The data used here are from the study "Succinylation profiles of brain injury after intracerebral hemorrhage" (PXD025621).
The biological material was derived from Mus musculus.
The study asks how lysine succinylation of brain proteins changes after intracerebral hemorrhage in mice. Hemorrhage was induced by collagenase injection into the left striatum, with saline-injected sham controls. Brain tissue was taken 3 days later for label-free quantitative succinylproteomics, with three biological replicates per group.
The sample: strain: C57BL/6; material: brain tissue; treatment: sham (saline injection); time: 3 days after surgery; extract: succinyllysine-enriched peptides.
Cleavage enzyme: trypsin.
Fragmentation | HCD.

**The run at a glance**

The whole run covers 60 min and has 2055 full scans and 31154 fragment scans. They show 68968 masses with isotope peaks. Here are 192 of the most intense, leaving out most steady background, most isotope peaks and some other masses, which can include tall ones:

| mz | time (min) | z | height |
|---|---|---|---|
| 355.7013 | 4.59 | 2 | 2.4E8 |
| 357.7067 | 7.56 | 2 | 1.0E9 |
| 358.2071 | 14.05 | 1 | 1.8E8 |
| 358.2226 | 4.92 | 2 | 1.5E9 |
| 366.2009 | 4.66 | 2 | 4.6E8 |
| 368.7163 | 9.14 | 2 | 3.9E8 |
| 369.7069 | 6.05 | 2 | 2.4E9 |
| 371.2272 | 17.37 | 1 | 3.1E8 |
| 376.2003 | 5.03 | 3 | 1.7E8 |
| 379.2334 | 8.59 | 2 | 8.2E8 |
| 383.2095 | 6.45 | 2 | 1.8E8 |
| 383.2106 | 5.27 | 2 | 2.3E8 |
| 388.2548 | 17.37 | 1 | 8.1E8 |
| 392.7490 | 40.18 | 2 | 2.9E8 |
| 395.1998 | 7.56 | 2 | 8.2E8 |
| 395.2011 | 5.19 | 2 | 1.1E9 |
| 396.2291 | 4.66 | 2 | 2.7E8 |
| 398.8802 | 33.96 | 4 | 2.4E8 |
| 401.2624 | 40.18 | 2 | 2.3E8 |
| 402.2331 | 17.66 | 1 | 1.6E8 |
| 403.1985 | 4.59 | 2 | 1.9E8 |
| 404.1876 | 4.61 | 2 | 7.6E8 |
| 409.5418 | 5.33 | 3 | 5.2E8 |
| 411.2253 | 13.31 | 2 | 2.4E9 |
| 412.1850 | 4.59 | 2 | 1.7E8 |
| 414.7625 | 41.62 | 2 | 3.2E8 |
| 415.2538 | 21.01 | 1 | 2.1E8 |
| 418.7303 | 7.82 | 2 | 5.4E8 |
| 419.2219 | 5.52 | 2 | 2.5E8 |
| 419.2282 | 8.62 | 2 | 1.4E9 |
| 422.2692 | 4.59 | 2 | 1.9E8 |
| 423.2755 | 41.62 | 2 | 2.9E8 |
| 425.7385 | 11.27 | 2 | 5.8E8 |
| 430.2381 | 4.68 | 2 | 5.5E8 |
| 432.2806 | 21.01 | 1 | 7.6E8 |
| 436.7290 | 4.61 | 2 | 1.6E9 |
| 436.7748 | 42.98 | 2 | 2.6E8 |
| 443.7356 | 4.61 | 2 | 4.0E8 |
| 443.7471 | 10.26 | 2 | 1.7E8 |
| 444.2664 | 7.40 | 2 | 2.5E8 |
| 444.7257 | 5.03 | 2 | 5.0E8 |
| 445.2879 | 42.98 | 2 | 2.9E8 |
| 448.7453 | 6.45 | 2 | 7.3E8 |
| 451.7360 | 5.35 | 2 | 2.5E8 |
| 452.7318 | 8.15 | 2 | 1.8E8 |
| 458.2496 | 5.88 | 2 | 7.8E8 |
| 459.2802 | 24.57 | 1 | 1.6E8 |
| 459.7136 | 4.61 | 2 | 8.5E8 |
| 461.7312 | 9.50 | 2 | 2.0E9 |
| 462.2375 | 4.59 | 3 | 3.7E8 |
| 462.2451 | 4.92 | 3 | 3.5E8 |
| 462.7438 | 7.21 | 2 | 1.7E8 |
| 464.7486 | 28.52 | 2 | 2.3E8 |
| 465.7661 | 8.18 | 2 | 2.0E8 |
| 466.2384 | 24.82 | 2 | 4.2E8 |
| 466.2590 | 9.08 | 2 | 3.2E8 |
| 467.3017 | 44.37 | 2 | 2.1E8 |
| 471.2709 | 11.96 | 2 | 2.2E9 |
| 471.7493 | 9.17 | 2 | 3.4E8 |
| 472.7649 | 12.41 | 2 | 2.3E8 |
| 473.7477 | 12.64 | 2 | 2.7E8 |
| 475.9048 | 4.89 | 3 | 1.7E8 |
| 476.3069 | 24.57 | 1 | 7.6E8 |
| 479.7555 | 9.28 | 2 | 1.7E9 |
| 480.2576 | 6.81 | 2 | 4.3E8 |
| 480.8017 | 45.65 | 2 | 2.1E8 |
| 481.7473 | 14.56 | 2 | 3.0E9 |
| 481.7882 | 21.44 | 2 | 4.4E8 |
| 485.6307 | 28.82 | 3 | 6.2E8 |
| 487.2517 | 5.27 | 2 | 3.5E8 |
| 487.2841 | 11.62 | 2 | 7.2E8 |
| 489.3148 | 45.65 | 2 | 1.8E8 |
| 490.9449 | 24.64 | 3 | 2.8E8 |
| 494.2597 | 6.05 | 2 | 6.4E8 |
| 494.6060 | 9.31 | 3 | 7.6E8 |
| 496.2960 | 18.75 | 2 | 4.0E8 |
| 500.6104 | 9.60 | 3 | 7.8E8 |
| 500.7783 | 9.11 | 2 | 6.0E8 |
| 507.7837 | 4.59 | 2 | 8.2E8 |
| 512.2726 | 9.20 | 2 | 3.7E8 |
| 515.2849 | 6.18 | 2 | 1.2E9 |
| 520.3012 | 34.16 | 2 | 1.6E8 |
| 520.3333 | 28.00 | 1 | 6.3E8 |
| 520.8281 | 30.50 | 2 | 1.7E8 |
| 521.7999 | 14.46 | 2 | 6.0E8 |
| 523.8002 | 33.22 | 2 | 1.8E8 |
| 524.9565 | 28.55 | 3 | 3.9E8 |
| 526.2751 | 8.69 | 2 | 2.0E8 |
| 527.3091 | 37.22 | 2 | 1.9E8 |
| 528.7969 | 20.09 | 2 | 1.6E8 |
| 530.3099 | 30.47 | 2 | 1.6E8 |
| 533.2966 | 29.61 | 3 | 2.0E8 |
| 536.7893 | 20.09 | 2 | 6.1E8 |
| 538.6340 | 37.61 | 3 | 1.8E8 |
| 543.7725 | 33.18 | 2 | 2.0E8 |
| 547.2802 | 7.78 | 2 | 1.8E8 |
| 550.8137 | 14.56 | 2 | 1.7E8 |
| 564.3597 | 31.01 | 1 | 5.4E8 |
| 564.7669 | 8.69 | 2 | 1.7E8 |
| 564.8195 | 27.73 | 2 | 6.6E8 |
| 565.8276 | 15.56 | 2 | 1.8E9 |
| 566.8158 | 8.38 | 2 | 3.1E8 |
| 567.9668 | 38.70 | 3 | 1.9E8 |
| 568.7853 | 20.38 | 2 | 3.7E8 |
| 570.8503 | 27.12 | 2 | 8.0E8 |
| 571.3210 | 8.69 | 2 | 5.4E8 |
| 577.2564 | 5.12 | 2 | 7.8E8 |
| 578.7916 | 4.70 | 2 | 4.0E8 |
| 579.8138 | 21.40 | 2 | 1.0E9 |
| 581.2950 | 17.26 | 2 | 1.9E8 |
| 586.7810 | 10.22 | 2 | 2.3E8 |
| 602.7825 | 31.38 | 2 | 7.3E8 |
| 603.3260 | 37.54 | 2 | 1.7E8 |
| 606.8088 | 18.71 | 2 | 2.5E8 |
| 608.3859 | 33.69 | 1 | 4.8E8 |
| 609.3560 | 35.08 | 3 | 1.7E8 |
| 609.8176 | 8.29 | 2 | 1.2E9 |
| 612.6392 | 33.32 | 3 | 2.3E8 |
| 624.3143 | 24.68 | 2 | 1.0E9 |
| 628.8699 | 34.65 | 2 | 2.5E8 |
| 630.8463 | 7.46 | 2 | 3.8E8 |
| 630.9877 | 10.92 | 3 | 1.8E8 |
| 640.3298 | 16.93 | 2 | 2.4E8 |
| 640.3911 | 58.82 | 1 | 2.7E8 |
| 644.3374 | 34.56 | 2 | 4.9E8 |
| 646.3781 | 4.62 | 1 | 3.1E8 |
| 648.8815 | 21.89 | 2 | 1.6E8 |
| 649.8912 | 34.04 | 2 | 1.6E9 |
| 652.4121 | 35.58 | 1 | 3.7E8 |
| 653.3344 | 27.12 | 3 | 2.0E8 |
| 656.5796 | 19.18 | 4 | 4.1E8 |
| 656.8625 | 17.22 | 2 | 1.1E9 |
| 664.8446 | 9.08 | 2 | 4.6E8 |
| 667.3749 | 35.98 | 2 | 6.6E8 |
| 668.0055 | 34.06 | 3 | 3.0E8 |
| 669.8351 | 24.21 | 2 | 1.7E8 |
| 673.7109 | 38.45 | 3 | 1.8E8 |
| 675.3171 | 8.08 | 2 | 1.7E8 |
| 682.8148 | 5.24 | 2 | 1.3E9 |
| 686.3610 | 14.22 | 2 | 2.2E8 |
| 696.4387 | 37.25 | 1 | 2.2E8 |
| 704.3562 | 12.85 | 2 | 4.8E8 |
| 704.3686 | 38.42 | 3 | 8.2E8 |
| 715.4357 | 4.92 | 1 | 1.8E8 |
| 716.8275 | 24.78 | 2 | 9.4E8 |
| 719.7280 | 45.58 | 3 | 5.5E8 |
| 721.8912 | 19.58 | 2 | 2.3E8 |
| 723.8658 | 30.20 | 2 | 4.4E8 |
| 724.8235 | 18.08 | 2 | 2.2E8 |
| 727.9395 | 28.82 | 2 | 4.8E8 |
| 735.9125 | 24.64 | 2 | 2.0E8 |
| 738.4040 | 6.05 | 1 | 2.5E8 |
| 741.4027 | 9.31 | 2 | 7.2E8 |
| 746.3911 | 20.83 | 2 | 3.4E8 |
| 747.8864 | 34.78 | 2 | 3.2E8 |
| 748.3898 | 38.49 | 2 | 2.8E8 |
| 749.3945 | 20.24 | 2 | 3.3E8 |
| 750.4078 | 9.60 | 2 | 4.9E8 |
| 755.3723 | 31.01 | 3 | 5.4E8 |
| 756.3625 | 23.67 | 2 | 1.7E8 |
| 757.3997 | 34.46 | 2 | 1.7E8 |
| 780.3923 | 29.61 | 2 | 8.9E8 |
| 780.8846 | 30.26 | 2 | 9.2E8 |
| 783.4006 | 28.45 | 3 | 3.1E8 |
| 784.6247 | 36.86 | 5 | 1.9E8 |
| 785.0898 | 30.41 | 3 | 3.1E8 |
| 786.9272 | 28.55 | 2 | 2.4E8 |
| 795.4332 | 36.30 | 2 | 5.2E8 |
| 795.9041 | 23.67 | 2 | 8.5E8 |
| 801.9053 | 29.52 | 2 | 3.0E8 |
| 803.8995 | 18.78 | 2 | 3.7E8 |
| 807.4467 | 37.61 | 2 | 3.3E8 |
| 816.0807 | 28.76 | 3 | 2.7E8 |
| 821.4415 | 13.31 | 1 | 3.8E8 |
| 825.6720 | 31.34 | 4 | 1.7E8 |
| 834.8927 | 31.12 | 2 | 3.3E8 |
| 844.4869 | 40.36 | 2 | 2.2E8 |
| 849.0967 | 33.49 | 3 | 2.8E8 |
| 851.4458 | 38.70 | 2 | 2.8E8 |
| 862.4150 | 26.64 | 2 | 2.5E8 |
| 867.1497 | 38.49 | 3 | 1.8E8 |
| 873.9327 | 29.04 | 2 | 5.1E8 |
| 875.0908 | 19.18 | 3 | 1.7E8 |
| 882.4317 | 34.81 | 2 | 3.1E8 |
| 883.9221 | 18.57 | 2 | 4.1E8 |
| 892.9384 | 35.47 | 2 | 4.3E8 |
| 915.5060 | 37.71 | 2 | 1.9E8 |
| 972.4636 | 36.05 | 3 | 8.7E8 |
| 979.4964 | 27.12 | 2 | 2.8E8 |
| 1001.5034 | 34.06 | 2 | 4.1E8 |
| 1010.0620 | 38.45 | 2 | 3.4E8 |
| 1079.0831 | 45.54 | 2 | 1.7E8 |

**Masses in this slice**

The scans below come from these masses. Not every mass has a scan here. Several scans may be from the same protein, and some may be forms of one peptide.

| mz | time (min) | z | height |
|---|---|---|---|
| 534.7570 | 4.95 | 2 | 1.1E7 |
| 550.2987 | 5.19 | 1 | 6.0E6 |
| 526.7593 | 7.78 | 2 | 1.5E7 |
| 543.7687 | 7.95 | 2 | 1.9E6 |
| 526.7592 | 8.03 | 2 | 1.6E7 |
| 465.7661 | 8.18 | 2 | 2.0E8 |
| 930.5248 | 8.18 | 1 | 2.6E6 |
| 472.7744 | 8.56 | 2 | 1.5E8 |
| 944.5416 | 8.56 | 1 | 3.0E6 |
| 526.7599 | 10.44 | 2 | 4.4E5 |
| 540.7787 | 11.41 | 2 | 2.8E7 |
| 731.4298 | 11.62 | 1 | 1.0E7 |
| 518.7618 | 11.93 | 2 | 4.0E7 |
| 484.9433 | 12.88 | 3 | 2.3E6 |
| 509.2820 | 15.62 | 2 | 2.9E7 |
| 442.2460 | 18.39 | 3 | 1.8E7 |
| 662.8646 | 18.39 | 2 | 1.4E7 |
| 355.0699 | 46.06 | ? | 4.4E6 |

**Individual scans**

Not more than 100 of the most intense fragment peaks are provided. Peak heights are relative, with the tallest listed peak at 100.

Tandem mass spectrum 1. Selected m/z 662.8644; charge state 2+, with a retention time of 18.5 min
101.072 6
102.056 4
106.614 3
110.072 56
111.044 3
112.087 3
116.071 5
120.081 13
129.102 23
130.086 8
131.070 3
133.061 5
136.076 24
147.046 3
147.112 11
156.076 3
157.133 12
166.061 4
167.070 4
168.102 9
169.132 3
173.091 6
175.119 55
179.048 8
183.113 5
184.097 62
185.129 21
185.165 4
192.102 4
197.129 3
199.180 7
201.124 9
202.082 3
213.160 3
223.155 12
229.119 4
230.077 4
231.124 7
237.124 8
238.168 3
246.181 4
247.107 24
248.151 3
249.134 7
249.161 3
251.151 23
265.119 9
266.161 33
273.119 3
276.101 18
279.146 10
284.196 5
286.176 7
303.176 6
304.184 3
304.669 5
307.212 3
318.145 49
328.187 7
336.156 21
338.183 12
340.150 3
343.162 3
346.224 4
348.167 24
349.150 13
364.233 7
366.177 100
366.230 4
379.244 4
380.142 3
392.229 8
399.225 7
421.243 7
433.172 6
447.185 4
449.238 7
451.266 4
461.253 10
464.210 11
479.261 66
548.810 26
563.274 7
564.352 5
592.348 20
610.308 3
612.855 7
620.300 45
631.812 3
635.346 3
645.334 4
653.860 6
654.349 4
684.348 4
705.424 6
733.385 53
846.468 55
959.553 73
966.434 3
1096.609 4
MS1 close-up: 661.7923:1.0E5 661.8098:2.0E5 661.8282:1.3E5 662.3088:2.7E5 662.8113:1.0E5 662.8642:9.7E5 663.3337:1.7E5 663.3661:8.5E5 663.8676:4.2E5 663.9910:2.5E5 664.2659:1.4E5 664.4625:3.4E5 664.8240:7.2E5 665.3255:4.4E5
Proposed sequence: K(+100.02)HLIIGVSSDR
Assignment confidence: 0.99
Assigned peaks: 110.072 [immonium H] | 112.087 [immonium R-NH3] | 175.119 [y1] | 201.124 [a1] | 223.155 [internal HL-CO] | 251.151 [internal HL] | 273.119 [y2-NH3] | 284.196 [internal IIG] | 338.183 [a2] | 348.167 [b2-H2O] | 349.150 [b2-NH3] | 364.233 [internal HLI] | 366.177 [b2] | 447.185 [y4-NH3] | 451.266 [a3] | 461.253 [b3-H2O] | 464.210 [y4] | 479.261 [b3] | 548.810 [y10++] | 563.274 [y5] | 564.352 [a4] | 592.348 [b4] | 620.300 [y6] | 653.860 [prec-H2O++] | 654.349 [prec-NH3++] | 705.424 [b5] | 733.385 [y7] | 846.468 [y8] | 959.553 [y9] | 1096.609 [y10]

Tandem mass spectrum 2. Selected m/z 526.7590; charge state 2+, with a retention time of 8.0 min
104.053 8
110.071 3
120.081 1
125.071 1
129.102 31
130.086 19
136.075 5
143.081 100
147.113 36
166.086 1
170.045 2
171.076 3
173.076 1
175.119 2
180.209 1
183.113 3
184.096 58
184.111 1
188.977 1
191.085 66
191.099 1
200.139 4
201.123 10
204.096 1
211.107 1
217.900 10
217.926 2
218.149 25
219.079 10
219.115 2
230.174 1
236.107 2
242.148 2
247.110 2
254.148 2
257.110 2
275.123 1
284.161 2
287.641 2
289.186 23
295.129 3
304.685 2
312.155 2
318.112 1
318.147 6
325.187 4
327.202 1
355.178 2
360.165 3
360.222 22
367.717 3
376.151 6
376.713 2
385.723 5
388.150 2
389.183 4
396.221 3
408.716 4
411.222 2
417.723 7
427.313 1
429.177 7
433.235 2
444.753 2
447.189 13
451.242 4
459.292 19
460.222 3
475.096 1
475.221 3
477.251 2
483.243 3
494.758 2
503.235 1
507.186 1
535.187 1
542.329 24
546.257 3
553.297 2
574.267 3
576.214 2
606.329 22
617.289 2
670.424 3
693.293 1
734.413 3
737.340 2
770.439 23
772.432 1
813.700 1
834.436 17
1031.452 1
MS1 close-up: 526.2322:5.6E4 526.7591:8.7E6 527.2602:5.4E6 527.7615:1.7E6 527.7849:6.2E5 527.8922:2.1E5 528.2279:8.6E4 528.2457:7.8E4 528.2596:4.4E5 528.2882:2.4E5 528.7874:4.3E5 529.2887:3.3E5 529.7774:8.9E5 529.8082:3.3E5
Proposed sequence: SMK(+100.02)M(+15.99)VAAAK
Assignment confidence: 0.99
Assigned peaks: 104.053 [immonium M] | 129.102 [y1-H2O] | 130.086 [y1-NH3] | 143.081 [internal AA] | 147.113 [y1] | 191.085 [a2] | 200.139 [y2-H2O] | 201.123 [y2-NH3] | 218.149 [y2] | 219.079 [b2] | 219.115 [internal M(+15.99)V-CO] | 242.148 [internal VAA] | 247.110 [internal M(+15.99)V] | 289.186 [y3] | 318.147 [internal M(+15.99)VA] | 360.222 [y4] | 376.151 [internal K(+100.02)M(+15.99)] | 385.723 [y7-CH4SO++] | 389.183 [internal M(+15.99)VAA] | 417.723 [y7++] | 429.177 [b3-H2O] | 447.189 [b3] | 451.242 [y8-CH4SO++] | 459.292 [y5] | 475.221 [internal K(+100.02)M(+15.99)V] | 483.243 [y8++] | 494.758 [prec-CH4SO++] | 542.329 [y6-CH4SO] | 546.257 [internal K(+100.02)M(+15.99)VA] | 576.214 [b4-H2O] | 606.329 [y6] | 693.293 [b5] | 770.439 [y7-CH4SO] | 834.436 [y7]

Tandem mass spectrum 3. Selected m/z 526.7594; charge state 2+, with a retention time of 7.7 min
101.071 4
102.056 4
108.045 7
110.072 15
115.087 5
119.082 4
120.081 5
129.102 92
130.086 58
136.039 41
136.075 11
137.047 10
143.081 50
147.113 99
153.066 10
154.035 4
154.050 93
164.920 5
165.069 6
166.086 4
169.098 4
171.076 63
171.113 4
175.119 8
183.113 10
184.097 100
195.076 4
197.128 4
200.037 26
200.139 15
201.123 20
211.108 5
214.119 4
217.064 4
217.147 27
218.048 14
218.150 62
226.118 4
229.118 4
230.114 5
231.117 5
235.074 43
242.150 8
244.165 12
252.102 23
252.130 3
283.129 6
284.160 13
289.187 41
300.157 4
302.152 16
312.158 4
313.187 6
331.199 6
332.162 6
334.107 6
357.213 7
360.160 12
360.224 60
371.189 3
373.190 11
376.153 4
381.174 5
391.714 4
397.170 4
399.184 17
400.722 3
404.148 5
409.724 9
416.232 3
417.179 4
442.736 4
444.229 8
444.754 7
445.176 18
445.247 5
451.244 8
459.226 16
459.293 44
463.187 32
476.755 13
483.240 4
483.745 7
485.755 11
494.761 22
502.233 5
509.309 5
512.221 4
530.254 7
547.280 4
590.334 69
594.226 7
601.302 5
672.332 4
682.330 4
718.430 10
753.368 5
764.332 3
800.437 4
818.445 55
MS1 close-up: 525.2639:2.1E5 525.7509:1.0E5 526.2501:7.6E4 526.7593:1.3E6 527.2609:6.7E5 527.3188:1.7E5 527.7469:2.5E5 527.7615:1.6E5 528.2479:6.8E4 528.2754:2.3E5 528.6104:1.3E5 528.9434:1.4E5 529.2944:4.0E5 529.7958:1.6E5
Same precursor as scan 2 and at about the same time. A modification may sit on another residue here, which would move the fragments between the two sites. The peaks in common include that scan's y1, y2, y3, y4, y5 and y8++.
Proposed sequence: SM(+15.99)K(+100.02)MVAAAK
Assignment confidence: 0.99
Assigned peaks: 129.102 [y1-H2O] | 130.086 [y1-NH3] | 147.113 [y1] | 171.076 [b2-CH4SO] | 200.139 [y2-H2O] | 201.123 [y2-NH3] | 214.119 [internal AAA] | 217.064 [b2-H2O] | 218.150 [y2] | 235.074 [b2] | 242.150 [internal VAA] | 289.187 [y3] | 302.152 [internal MVA] | 313.187 [internal VAAA] | 360.224 [y4] | 373.190 [internal MVAA] | 409.724 [y7++] | 445.176 [b3-H2O] | 451.244 [y8-CH4SO++] | 459.226 [internal K(+100.02)MV] | 459.293 [y5] | 463.187 [b3] | 483.240 [y8++] | 494.761 [prec-CH4SO++] | 590.334 [y6] | 594.226 [b4] | 764.332 [b6] | 818.445 [y7]

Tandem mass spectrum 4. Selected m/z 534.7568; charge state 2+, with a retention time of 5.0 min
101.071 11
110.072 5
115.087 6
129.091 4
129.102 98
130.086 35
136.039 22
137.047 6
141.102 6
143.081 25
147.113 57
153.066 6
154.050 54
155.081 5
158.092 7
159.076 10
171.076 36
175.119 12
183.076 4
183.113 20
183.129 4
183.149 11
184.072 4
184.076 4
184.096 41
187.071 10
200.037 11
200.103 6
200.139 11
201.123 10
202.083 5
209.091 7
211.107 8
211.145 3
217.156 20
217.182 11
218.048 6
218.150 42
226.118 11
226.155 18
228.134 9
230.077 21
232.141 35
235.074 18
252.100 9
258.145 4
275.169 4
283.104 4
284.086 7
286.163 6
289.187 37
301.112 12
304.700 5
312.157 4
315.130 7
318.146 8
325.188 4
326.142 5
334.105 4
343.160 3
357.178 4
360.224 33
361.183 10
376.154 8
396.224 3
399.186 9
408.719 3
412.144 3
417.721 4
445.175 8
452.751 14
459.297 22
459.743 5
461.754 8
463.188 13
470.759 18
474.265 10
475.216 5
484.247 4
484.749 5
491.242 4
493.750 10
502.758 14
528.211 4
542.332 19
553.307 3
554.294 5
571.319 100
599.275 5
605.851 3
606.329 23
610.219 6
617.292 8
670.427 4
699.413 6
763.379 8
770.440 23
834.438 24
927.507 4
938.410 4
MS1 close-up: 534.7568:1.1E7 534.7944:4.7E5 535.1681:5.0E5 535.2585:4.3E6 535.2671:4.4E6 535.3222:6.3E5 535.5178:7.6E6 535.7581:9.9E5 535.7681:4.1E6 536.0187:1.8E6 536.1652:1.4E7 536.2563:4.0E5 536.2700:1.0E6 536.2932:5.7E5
Compared with scan 3, this peptide measures about 15.99 Da heavier. Shared peaks include that scan's b2, b3, y1, y2, y3, y4 and y5. Moved by the same mass, divided by the ion's charge: that scan's b4 to 610.219, y6 to 606.329, y7 to 834.438, y7++ to 417.721, y8++ to 491.242.
Proposed sequence: SM(+15.99)K(+100.02)M(+15.99)VAAAK
Assignment confidence: 0.99
Assigned peaks: 129.102 [y1-H2O] | 130.086 [y1-NH3] | 147.113 [y1] | 171.076 [b2-CH4SO] | 200.139 [y2-H2O] | 201.123 [y2-NH3] | 218.150 [y2] | 235.074 [b2] | 289.187 [y3] | 318.146 [internal M(+15.99)VA] | 360.224 [y4] | 399.186 [b3-CH4SO] | 417.721 [y7++] | 445.175 [b3-H2O] | 459.297 [y5] | 463.188 [b3] | 491.242 [y8++] | 502.758 [prec-CH4SO++] | 542.332 [y6-CH4SO] | 606.329 [y6] | 610.219 [b4] | 770.440 [y7-CH4SO] | 834.438 [y7]

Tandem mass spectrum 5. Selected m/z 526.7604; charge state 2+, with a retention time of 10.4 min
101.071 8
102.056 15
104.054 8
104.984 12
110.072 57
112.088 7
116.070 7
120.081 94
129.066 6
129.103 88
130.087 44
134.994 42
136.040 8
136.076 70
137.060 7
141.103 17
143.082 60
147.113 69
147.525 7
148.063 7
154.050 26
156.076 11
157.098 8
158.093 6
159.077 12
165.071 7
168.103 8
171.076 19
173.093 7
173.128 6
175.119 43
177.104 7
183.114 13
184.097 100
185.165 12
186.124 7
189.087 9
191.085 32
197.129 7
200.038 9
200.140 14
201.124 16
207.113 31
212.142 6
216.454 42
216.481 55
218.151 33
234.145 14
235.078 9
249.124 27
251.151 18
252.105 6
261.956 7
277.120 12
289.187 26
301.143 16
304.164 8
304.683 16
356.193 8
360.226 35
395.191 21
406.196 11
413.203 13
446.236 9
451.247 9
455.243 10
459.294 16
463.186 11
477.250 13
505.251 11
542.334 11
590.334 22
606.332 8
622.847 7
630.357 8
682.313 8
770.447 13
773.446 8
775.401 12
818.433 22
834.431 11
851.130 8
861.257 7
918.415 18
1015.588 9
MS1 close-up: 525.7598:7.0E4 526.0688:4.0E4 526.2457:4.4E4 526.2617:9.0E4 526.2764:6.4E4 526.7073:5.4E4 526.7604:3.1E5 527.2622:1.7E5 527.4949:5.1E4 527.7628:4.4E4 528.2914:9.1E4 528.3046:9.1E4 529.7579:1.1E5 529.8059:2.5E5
Same precursor as scan 3, but 3 min later. Shared peaks include that scan's b2, b3, y1, y2, y3, y4, y5 and y6.
Proposed sequence: SM(+15.99)K(+100.02)MVAAAK
Assignment confidence: 0.99
Assigned peaks: 104.054 [immonium M] | 129.103 [y1-H2O] | 130.087 [y1-NH3] | 147.113 [y1] | 171.076 [b2-CH4SO] | 200.140 [y2-H2O] | 201.124 [y2-NH3] | 218.151 [y2] | 235.078 [b2] | 289.187 [y3] | 360.226 [y4] | 459.294 [y5] | 463.186 [b3] | 590.334 [y6]

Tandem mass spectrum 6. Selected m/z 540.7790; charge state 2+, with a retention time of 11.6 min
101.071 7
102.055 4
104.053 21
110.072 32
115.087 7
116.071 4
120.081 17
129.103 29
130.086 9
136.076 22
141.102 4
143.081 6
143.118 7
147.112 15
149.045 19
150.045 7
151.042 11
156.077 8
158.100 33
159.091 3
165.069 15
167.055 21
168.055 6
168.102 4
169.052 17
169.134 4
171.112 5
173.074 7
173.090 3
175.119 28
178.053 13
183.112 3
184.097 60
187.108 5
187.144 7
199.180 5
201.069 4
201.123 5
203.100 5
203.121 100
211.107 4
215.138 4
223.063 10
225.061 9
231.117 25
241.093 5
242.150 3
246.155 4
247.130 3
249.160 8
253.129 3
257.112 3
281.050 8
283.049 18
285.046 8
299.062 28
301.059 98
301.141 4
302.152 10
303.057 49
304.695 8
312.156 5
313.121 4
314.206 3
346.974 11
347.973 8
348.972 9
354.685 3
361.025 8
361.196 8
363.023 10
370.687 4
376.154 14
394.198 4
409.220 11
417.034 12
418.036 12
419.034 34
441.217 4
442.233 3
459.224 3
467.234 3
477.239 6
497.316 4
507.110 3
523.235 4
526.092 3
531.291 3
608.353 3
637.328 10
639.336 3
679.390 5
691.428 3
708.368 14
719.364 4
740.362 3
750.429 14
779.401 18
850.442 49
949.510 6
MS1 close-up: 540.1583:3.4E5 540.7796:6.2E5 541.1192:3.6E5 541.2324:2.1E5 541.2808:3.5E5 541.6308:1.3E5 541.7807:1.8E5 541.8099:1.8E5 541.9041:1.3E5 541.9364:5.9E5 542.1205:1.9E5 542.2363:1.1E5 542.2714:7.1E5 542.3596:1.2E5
Proposed sequence: MVAAAK(+100.02)YAR
Assignment confidence: 0.99
Assigned peaks: 104.053 [immonium M] | 136.076 [immonium Y] | 175.119 [y1] | 203.121 [a2] | 231.117 [b2] | 242.150 [internal VAA] | 246.155 [y2] | 302.152 [b3] | 354.685 [y5++] | 409.220 [y3] | 442.233 [internal AAAK(+100.02)] | 637.328 [y4] | 708.368 [y5] | 779.401 [y6] | 850.442 [y7] | 949.510 [y8]

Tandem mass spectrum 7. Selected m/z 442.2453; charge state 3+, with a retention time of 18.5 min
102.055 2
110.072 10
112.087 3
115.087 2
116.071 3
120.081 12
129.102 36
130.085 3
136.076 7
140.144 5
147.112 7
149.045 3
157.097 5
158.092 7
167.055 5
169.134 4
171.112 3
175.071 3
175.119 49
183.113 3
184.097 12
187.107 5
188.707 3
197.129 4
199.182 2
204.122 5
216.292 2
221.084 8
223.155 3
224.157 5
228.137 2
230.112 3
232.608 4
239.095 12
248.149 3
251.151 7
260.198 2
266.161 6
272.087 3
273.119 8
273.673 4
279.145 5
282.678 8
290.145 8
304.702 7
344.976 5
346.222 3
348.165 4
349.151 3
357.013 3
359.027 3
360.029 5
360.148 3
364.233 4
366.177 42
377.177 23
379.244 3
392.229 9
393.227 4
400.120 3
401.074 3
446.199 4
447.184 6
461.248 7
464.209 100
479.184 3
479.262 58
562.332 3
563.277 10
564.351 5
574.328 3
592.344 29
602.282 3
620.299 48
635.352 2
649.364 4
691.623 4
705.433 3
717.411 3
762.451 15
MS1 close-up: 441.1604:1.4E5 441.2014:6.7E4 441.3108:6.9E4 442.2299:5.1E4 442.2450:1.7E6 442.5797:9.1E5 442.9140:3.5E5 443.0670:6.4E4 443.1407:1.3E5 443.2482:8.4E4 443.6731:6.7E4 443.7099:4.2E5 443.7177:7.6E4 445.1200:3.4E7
Same neutral mass as scan 1, at another charge and at about the same time. Shared peaks include that scan's b2, b3, b4, b5, y1, y4, y5 and y6.
Proposed sequence: K(+100.02)HLIIGVSSDR
Assignment confidence: 0.99
Assigned peaks: 110.072 [immonium H] | 112.087 [immonium R-NH3] | 129.102 [internal GV-CO] | 157.097 [internal GV] | 158.092 [y1-NH3] | 171.112 [internal IG] | 175.071 [internal SS] | 175.119 [y1] | 187.107 [internal VS] | 223.155 [internal HL-CO] | 232.608 [y4++] | 251.151 [internal HL] | 273.119 [y2-NH3] | 290.145 [y2] | 348.165 [b2-H2O] | 349.151 [b2-NH3] | 360.148 [y3-NH3] | 364.233 [internal HLI] | 366.177 [b2] | 377.177 [y3] | 446.199 [y4-H2O] | 447.184 [y4-NH3] | 461.248 [b3-H2O] | 464.209 [y4] | 479.262 [b3] | 563.277 [y5] | 564.351 [a4] | 592.344 [b4] | 620.299 [y6] | 705.433 [b5] | 762.451 [b6]

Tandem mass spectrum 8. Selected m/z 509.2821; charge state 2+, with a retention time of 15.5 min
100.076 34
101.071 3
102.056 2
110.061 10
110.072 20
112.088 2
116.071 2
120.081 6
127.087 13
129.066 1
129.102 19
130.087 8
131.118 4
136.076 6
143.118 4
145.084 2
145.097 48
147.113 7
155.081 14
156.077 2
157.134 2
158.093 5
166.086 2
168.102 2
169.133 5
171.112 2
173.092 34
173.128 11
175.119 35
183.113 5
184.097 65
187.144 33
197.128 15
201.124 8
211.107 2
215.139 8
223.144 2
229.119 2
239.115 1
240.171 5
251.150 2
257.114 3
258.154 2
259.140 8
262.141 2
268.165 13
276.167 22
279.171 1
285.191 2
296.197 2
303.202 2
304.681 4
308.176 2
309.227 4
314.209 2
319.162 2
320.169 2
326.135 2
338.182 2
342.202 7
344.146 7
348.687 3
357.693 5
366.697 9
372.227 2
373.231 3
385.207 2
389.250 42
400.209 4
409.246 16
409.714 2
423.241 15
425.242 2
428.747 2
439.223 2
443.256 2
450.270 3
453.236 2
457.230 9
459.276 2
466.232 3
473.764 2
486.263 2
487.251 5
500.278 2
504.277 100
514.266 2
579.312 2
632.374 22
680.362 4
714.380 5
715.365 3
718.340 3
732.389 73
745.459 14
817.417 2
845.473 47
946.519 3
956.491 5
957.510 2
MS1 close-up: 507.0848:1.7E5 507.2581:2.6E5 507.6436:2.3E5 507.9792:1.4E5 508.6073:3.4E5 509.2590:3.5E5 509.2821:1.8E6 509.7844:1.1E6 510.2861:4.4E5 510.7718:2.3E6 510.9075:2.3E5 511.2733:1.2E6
Proposed sequence: ATLK(+100.02)DITR
Assignment confidence: 0.90
Assigned peaks: 112.088 [immonium R-NH3] | 145.097 [a2] | 155.081 [b2-H2O] | 158.093 [y1-NH3] | 173.092 [b2] | 175.119 [y1] | 187.144 [internal TL-CO] | 197.128 [internal TL-H2O] | 201.124 [internal DI-CO] | 215.139 [internal TL] | 229.119 [internal DI] | 258.154 [y2-H2O] | 259.140 [y2-NH3] | 268.165 [b3-H2O] | 276.167 [y2] | 314.209 [internal LK(+100.02)-CO] | 342.202 [internal LK(+100.02)] | 344.146 [internal K(+100.02)D] | 357.693 [y5-H2O++] | 366.697 [y5++] | 372.227 [y3-NH3] | 389.250 [y3] | 423.241 [y6++] | 457.230 [internal LK(+100.02)D] | 473.764 [y7++] | 486.263 [y4-H2O] | 487.251 [y4-NH3] | 500.278 [prec-H2O++] | 504.277 [y4] | 714.380 [y5-H2O] | 715.365 [y5-NH3] | 732.389 [y5] | 845.473 [y6] | 946.519 [y7]

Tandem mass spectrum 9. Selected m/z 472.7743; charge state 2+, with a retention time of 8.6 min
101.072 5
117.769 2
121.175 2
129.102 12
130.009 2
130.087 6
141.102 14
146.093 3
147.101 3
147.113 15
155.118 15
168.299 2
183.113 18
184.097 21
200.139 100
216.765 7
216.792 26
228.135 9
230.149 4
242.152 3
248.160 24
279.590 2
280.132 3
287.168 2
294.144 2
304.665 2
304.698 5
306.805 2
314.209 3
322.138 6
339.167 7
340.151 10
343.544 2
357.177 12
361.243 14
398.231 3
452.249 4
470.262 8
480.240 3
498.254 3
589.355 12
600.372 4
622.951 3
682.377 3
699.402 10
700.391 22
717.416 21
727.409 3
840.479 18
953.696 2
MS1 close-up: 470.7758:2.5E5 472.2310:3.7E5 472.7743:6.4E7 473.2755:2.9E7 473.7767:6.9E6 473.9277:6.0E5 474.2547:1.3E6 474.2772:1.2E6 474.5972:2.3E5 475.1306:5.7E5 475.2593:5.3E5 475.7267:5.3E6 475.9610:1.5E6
Proposed sequence: NIQK(+100.02)ITK
Assignment confidence: 0.99
Assigned peaks: 101.072 [immonium Q] | 129.102 [y1-H2O] | 130.087 [y1-NH3] | 147.113 [y1] | 200.139 [a2] | 228.135 [b2] | 230.149 [y2-H2O] | 242.152 [internal IQ] | 248.160 [y2] | 339.167 [b3-NH3] | 357.177 [internal QK(+100.02)] | 361.243 [y3] | 470.262 [internal IQK(+100.02)] | 589.355 [y4] | 699.402 [y5-H2O] | 700.391 [y5-NH3] | 717.416 [y5]

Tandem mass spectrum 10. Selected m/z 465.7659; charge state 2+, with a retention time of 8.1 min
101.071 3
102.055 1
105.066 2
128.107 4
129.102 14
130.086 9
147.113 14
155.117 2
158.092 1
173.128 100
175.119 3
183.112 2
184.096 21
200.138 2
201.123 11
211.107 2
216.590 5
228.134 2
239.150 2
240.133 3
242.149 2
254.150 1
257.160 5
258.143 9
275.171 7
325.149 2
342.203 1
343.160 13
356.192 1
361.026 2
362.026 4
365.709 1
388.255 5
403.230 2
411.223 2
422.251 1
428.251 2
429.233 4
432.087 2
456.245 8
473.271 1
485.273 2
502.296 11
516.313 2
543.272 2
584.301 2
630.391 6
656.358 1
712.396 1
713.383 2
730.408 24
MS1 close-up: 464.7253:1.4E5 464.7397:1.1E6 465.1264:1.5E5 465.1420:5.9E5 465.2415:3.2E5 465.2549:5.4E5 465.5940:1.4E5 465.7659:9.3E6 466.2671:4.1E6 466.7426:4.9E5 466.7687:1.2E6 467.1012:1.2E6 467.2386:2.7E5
Proposed sequence: SIK(+100.02)NIQK
Assignment confidence: 0.99
Assigned peaks: 101.071 [immonium Q] | 129.102 [y1-H2O] | 130.086 [y1-NH3] | 147.113 [y1] | 173.128 [a2] | 183.112 [b2-H2O] | 200.138 [internal NI-CO] | 201.123 [b2] | 228.134 [internal NI] | 242.149 [internal IQ] | 257.160 [y2-H2O] | 258.143 [y2-NH3] | 275.171 [y2] | 342.203 [internal IK(+100.02)] | 343.160 [internal K(+100.02)N] | 356.192 [internal NIQ] | 365.709 [y5++] | 388.255 [y3] | 411.223 [b3-H2O] | 422.251 [y6++] | 429.233 [b3] | 456.245 [internal IK(+100.02)N] | 485.273 [y4-NH3] | 502.296 [y4] | 543.272 [b4] | 584.301 [internal K(+100.02)NIQ] | 656.358 [b5] | 713.383 [y5-NH3] | 730.408 [y5]

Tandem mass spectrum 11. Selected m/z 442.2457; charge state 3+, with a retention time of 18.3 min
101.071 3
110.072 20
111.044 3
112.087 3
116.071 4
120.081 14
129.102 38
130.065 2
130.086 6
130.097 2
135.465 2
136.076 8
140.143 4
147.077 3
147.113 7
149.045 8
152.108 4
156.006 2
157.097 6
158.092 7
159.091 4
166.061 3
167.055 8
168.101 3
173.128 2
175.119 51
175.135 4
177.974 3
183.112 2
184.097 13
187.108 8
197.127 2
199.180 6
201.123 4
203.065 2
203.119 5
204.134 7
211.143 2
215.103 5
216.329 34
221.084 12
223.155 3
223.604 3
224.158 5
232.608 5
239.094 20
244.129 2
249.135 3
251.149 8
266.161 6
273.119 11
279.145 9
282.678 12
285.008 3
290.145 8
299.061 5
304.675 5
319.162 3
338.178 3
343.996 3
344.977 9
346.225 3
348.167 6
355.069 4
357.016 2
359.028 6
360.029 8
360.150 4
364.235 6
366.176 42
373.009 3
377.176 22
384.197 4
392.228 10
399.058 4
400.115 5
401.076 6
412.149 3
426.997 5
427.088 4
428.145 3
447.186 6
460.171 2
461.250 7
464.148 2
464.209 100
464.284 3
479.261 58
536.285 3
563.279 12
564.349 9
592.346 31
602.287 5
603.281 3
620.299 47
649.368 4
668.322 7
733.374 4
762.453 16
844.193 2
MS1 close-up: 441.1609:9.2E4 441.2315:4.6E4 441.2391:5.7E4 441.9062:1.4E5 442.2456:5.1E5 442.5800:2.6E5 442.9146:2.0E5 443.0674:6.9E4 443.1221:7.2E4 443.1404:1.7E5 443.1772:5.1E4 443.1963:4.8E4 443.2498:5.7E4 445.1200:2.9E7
Same neutral mass as scan 1, at another charge and at about the same time. Recurring here: scan 1's b2, b3, b4, y1, y4, y5 and y6.
Proposed sequence: K(+100.02)HLIIGVSSDR
Assignment confidence: 0.99
Assigned peaks: 110.072 [immonium H] | 112.087 [immonium R-NH3] | 129.102 [internal GV-CO] | 157.097 [internal GV] | 158.092 [y1-NH3] | 175.119 [y1] | 187.108 [internal VS] | 201.123 [a1] | 203.065 [internal SD] | 223.155 [internal HL-CO] | 223.604 [y4-H2O++] | 232.608 [y4++] | 244.129 [internal GVS] | 251.149 [internal HL] | 273.119 [y2-NH3] | 290.145 [y2] | 338.178 [a2] | 348.167 [b2-H2O] | 360.150 [y3-NH3] | 364.235 [internal HLI] | 366.176 [b2] | 377.176 [y3] | 447.186 [y4-NH3] | 461.250 [b3-H2O] | 464.209 [y4] | 479.261 [b3] | 563.279 [y5] | 564.349 [a4] | 592.346 [b4] | 602.287 [y6-H2O] | 620.299 [y6] | 762.453 [b6]

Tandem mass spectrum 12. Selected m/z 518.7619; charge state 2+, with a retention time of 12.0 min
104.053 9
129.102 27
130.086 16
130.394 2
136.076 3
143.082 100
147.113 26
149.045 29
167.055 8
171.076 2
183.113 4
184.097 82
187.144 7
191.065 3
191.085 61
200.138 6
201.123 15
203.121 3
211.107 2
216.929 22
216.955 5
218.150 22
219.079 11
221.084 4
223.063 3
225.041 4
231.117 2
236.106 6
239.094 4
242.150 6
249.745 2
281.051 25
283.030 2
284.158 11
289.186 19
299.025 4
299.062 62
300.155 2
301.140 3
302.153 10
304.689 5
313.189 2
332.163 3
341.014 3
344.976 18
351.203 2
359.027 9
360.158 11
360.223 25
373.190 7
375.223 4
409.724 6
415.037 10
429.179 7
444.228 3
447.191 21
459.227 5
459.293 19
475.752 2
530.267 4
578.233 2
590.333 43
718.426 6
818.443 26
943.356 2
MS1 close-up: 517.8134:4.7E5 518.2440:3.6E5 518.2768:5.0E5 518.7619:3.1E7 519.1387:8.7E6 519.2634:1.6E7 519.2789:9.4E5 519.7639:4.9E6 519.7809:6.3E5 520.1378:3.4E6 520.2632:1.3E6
Relative to scan 2, the neutral mass is about 15.99 Da lighter. Shared peaks include that scan's b2, b3, y1, y2, y3, y4 and y5. Shifted by that mass, divided by the ion's charge: scan 2's y6 to 590.333, y7 to 818.443, y7++ to 409.724.
Proposed sequence: SMK(+100.02)MVAAAK
Assignment confidence: 0.99
Assigned peaks: 104.053 [immonium M] | 129.102 [y1-H2O] | 130.086 [y1-NH3] | 147.113 [y1] | 191.085 [a2] | 200.138 [y2-H2O] | 201.123 [y2-NH3] | 218.150 [y2] | 219.079 [b2] | 242.150 [internal VAA] | 289.186 [y3] | 302.153 [internal MVA] | 313.189 [internal VAAA] | 360.223 [y4] | 373.190 [internal MVAA] | 409.724 [y7++] | 429.179 [b3-H2O] | 447.191 [b3] | 459.227 [internal K(+100.02)MV] | 459.293 [y5] | 530.267 [internal K(+100.02)MVA] | 578.233 [b4] | 590.333 [y6] | 818.443 [y7]

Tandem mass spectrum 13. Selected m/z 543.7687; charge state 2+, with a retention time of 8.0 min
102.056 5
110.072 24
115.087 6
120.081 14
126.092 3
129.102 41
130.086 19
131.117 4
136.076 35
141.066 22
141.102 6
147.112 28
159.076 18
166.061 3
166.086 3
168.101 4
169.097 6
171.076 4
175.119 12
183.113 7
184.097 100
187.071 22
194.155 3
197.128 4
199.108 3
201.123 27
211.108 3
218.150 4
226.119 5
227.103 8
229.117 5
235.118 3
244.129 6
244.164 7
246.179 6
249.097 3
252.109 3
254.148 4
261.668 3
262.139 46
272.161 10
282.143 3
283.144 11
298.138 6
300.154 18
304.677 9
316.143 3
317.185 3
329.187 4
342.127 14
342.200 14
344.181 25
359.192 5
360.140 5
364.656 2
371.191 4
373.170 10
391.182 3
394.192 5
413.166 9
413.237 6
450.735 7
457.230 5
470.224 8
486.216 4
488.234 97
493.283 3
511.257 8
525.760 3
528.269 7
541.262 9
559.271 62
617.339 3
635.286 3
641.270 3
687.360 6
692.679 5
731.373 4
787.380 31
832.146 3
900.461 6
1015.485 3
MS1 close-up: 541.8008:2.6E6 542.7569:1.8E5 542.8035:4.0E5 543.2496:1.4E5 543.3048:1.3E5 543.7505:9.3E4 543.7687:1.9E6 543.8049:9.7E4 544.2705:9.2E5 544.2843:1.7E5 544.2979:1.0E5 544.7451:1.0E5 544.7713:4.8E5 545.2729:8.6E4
Proposed sequence: ADIK(+100.02)APEDK
Assignment confidence: 0.99
Assigned peaks: 102.056 [immonium E] | 129.102 [y1-H2O] | 130.086 [y1-NH3] | 141.102 [internal AP-CO] | 147.112 [y1] | 159.076 [a2] | 169.097 [internal AP] | 187.071 [b2] | 199.108 [internal PE-CO] | 201.123 [internal DI-CO] | 227.103 [internal PE] | 229.117 [internal DI] | 244.129 [y2-H2O] | 262.139 [y2] | 272.161 [a3] | 282.143 [b3-H2O] | 298.138 [internal APE] | 300.154 [b3] | 342.127 [internal PED] | 342.200 [internal IK(+100.02)] | 373.170 [y3-H2O] | 391.182 [y3] | 394.192 [y6++] | 413.166 [internal APED] | 413.237 [internal IK(+100.02)A] | 450.735 [y7++] | 457.230 [internal DIK(+100.02)] | 470.224 [y4-H2O] | 488.234 [y4] | 528.269 [b4] | 541.262 [y5-H2O] | 559.271 [y5] | 787.380 [y6] | 900.461 [y7] | 1015.485 [y8]

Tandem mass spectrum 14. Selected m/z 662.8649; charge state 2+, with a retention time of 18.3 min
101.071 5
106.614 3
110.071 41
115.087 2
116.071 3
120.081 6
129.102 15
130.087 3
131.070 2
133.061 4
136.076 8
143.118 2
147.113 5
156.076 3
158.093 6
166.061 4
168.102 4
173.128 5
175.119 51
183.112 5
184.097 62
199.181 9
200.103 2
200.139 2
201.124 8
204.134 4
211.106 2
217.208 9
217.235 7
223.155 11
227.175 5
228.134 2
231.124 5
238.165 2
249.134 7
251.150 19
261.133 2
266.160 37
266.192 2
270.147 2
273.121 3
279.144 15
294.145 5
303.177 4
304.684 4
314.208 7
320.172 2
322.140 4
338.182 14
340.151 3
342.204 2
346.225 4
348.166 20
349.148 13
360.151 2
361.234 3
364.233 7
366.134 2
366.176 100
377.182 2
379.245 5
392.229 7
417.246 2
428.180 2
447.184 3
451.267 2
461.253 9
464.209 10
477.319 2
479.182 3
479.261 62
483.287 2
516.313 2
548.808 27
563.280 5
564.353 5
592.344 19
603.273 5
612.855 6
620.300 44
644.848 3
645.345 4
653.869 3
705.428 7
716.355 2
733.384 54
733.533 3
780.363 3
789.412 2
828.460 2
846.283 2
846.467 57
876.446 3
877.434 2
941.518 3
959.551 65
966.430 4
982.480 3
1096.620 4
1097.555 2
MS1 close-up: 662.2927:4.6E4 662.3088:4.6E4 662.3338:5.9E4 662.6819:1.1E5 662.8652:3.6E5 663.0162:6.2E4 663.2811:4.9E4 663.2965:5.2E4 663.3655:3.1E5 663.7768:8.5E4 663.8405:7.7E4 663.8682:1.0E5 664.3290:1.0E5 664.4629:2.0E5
The same neutral mass as scan 11, in a different charge state and at about the same time. Recurring here: scan 11's b2, b3, b4, y1, y3, y4, y5 and y6.
Proposed sequence: K(+100.02)HLIIGVSSDR
Assignment confidence: 0.99
Assigned peaks: 110.071 [immonium H] | 158.093 [y1-NH3] | 175.119 [y1] | 199.181 [internal LI-CO] | 201.124 [a1] | 223.155 [internal HL-CO] | 227.175 [internal LI] | 251.150 [internal HL] | 273.121 [y2-NH3] | 338.182 [a2] | 348.166 [b2-H2O] | 349.148 [b2-NH3] | 360.151 [y3-NH3] | 364.233 [internal HLI] | 366.176 [b2] | 377.182 [y3] | 447.184 [y4-NH3] | 451.267 [a3] | 461.253 [b3-H2O] | 464.209 [y4] | 477.319 [internal HLII] | 479.261 [b3] | 548.808 [y10++] | 563.280 [y5] | 564.353 [a4] | 592.344 [b4] | 603.273 [y6-NH3] | 620.300 [y6] | 705.428 [b5] | 716.355 [y7-NH3] | 733.384 [y7] | 828.460 [y8-H2O] | 846.467 [y8] | 959.551 [y9] | 1096.620 [y10]

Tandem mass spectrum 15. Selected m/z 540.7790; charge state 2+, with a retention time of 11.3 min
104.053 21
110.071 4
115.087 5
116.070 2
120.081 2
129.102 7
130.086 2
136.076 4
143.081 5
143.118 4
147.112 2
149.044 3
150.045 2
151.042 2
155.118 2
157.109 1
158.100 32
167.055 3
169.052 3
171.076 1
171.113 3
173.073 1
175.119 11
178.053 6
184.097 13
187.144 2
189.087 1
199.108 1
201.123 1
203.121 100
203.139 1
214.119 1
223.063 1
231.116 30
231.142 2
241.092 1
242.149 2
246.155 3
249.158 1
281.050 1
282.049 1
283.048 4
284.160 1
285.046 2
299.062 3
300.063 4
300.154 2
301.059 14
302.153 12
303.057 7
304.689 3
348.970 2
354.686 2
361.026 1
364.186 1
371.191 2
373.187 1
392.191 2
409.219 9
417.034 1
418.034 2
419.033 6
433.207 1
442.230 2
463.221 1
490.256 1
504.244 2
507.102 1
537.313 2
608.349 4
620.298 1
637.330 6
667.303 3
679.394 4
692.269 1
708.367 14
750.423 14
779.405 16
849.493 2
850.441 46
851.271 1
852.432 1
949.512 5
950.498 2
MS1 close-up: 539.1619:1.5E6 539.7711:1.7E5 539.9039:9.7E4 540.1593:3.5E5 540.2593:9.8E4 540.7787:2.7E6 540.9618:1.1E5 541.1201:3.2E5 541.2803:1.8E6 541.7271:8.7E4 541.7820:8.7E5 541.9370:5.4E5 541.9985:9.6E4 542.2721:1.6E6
The same precursor as scan 6 and at about the same time. Recurring here: that scan's y2, y3, y4, y5, y5++, y6, y7 and y8.
Proposed sequence: MVAAAK(+100.02)YAR
Assignment confidence: 0.99
Assigned peaks: 104.053 [immonium M] | 115.087 [internal AA-CO] | 136.076 [immonium Y] | 143.081 [internal AA] | 143.118 [internal VA-CO] | 157.109 [y1-H2O] | 171.113 [internal VA] | 175.119 [y1] | 203.121 [a2] | 214.119 [internal AAA] | 231.116 [b2] | 242.149 [internal VAA] | 246.155 [y2] | 300.154 [internal AK(+100.02)] | 302.153 [b3] | 354.686 [y5++] | 371.191 [internal AAK(+100.02)] | 373.187 [b4] | 392.191 [y3-NH3] | 409.219 [y3] | 442.230 [internal AAAK(+100.02)] | 463.221 [internal AK(+100.02)Y] | 620.298 [y4-NH3] | 637.330 [y4] | 708.367 [y5] | 779.405 [y6] | 850.441 [y7] | 949.512 [y8]

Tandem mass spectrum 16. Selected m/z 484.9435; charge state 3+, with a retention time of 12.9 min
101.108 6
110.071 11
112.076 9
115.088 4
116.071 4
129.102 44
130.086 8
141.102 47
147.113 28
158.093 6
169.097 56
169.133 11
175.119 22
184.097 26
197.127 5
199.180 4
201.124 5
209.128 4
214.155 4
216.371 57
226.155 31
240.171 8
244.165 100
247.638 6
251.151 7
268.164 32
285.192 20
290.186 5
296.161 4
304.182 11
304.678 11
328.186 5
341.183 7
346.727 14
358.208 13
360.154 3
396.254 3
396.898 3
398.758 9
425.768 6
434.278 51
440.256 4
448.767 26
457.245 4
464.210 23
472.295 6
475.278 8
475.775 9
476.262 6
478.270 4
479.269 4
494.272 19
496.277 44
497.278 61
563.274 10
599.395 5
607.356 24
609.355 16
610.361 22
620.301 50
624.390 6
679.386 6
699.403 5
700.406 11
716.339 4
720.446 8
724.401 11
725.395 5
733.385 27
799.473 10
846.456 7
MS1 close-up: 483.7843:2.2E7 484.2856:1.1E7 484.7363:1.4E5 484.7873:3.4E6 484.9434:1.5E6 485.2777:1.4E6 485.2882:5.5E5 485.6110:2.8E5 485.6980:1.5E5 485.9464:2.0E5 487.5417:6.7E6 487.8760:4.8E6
Compared with scan 11, the neutral mass is about 128.09 Da heavier. Recurring here: that scan's y1, y4, y5 and y6. Shifted by that mass: that scan's b2 to 494.272 (b3 here), b3 to 607.356 (b4 here), b4 to 720.446 (b5 here).
Proposed sequence: KK(+100.02)HLIIGVSSDR
Assignment confidence: 0.70
Close rivals: K(+100.02)KHLIIGVSSDR, 0.25
Localization is not certain.
Assigned peaks (best match): 101.108 [a1] | 110.071 [immonium H] | 158.093 [y1-NH3] | 175.119 [y1] | 247.638 [b3++] | 304.182 [b4++] | 360.154 [y3-NH3] | 464.210 [y4] | 476.262 [b3-H2O] | 479.269 [prec-NH3+++] | 494.272 [b3] | 563.274 [y5] | 607.356 [b4] | 620.301 [y6] | 720.446 [b5] | 733.385 [y7]

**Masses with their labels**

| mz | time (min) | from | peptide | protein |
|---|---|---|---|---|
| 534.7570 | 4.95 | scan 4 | SM(+15.99)K(+100.02)M(+15.99)VAAAK | Atp5f1c |
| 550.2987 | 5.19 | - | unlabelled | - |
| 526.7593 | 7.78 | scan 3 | SM(+15.99)K(+100.02)MVAAAK | Atp5f1c |
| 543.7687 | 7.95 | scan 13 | ADIK(+100.02)APEDK | Atp5f1c |
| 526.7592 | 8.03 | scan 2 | SMK(+100.02)M(+15.99)VAAAK | Atp5f1c |
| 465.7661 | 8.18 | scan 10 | SIK(+100.02)NIQK | Atp5f1c |
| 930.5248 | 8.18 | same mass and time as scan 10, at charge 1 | SIK(+100.02)NIQK | Atp5f1c |
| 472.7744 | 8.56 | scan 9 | NIQK(+100.02)ITK | Atp5f1c |
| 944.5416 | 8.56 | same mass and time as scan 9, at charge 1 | NIQK(+100.02)ITK | Atp5f1c |
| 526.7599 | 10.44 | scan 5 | SM(+15.99)K(+100.02)MVAAAK | Atp5f1c |
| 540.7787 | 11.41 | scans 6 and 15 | MVAAAK(+100.02)YAR | Atp5f1c |
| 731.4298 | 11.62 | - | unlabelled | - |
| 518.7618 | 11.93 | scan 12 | SMK(+100.02)MVAAAK | Atp5f1c |
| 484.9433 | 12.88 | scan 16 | KK(+100.02)HLIIGVSSDR (site uncertain) | Atp5f1c |
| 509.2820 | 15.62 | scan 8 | ATLK(+100.02)DITR | Atp5f1c |
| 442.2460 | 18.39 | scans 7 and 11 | K(+100.02)HLIIGVSSDR | Atp5f1c |
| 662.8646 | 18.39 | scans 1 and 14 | K(+100.02)HLIIGVSSDR | Atp5f1c |
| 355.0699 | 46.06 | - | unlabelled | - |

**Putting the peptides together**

- Scans 1, 2, 3, 4, 5, 6, 7, 8, 9, 10, 11, 12, 13, 14, 15 and 16: 8 peptides of ATP synthase F(1) complex subunit gamma, mitochondrial (Atp5f1c, Q91VR2). These scans cover residues 26-33, 37-58 and 80-100 of its 298 residues.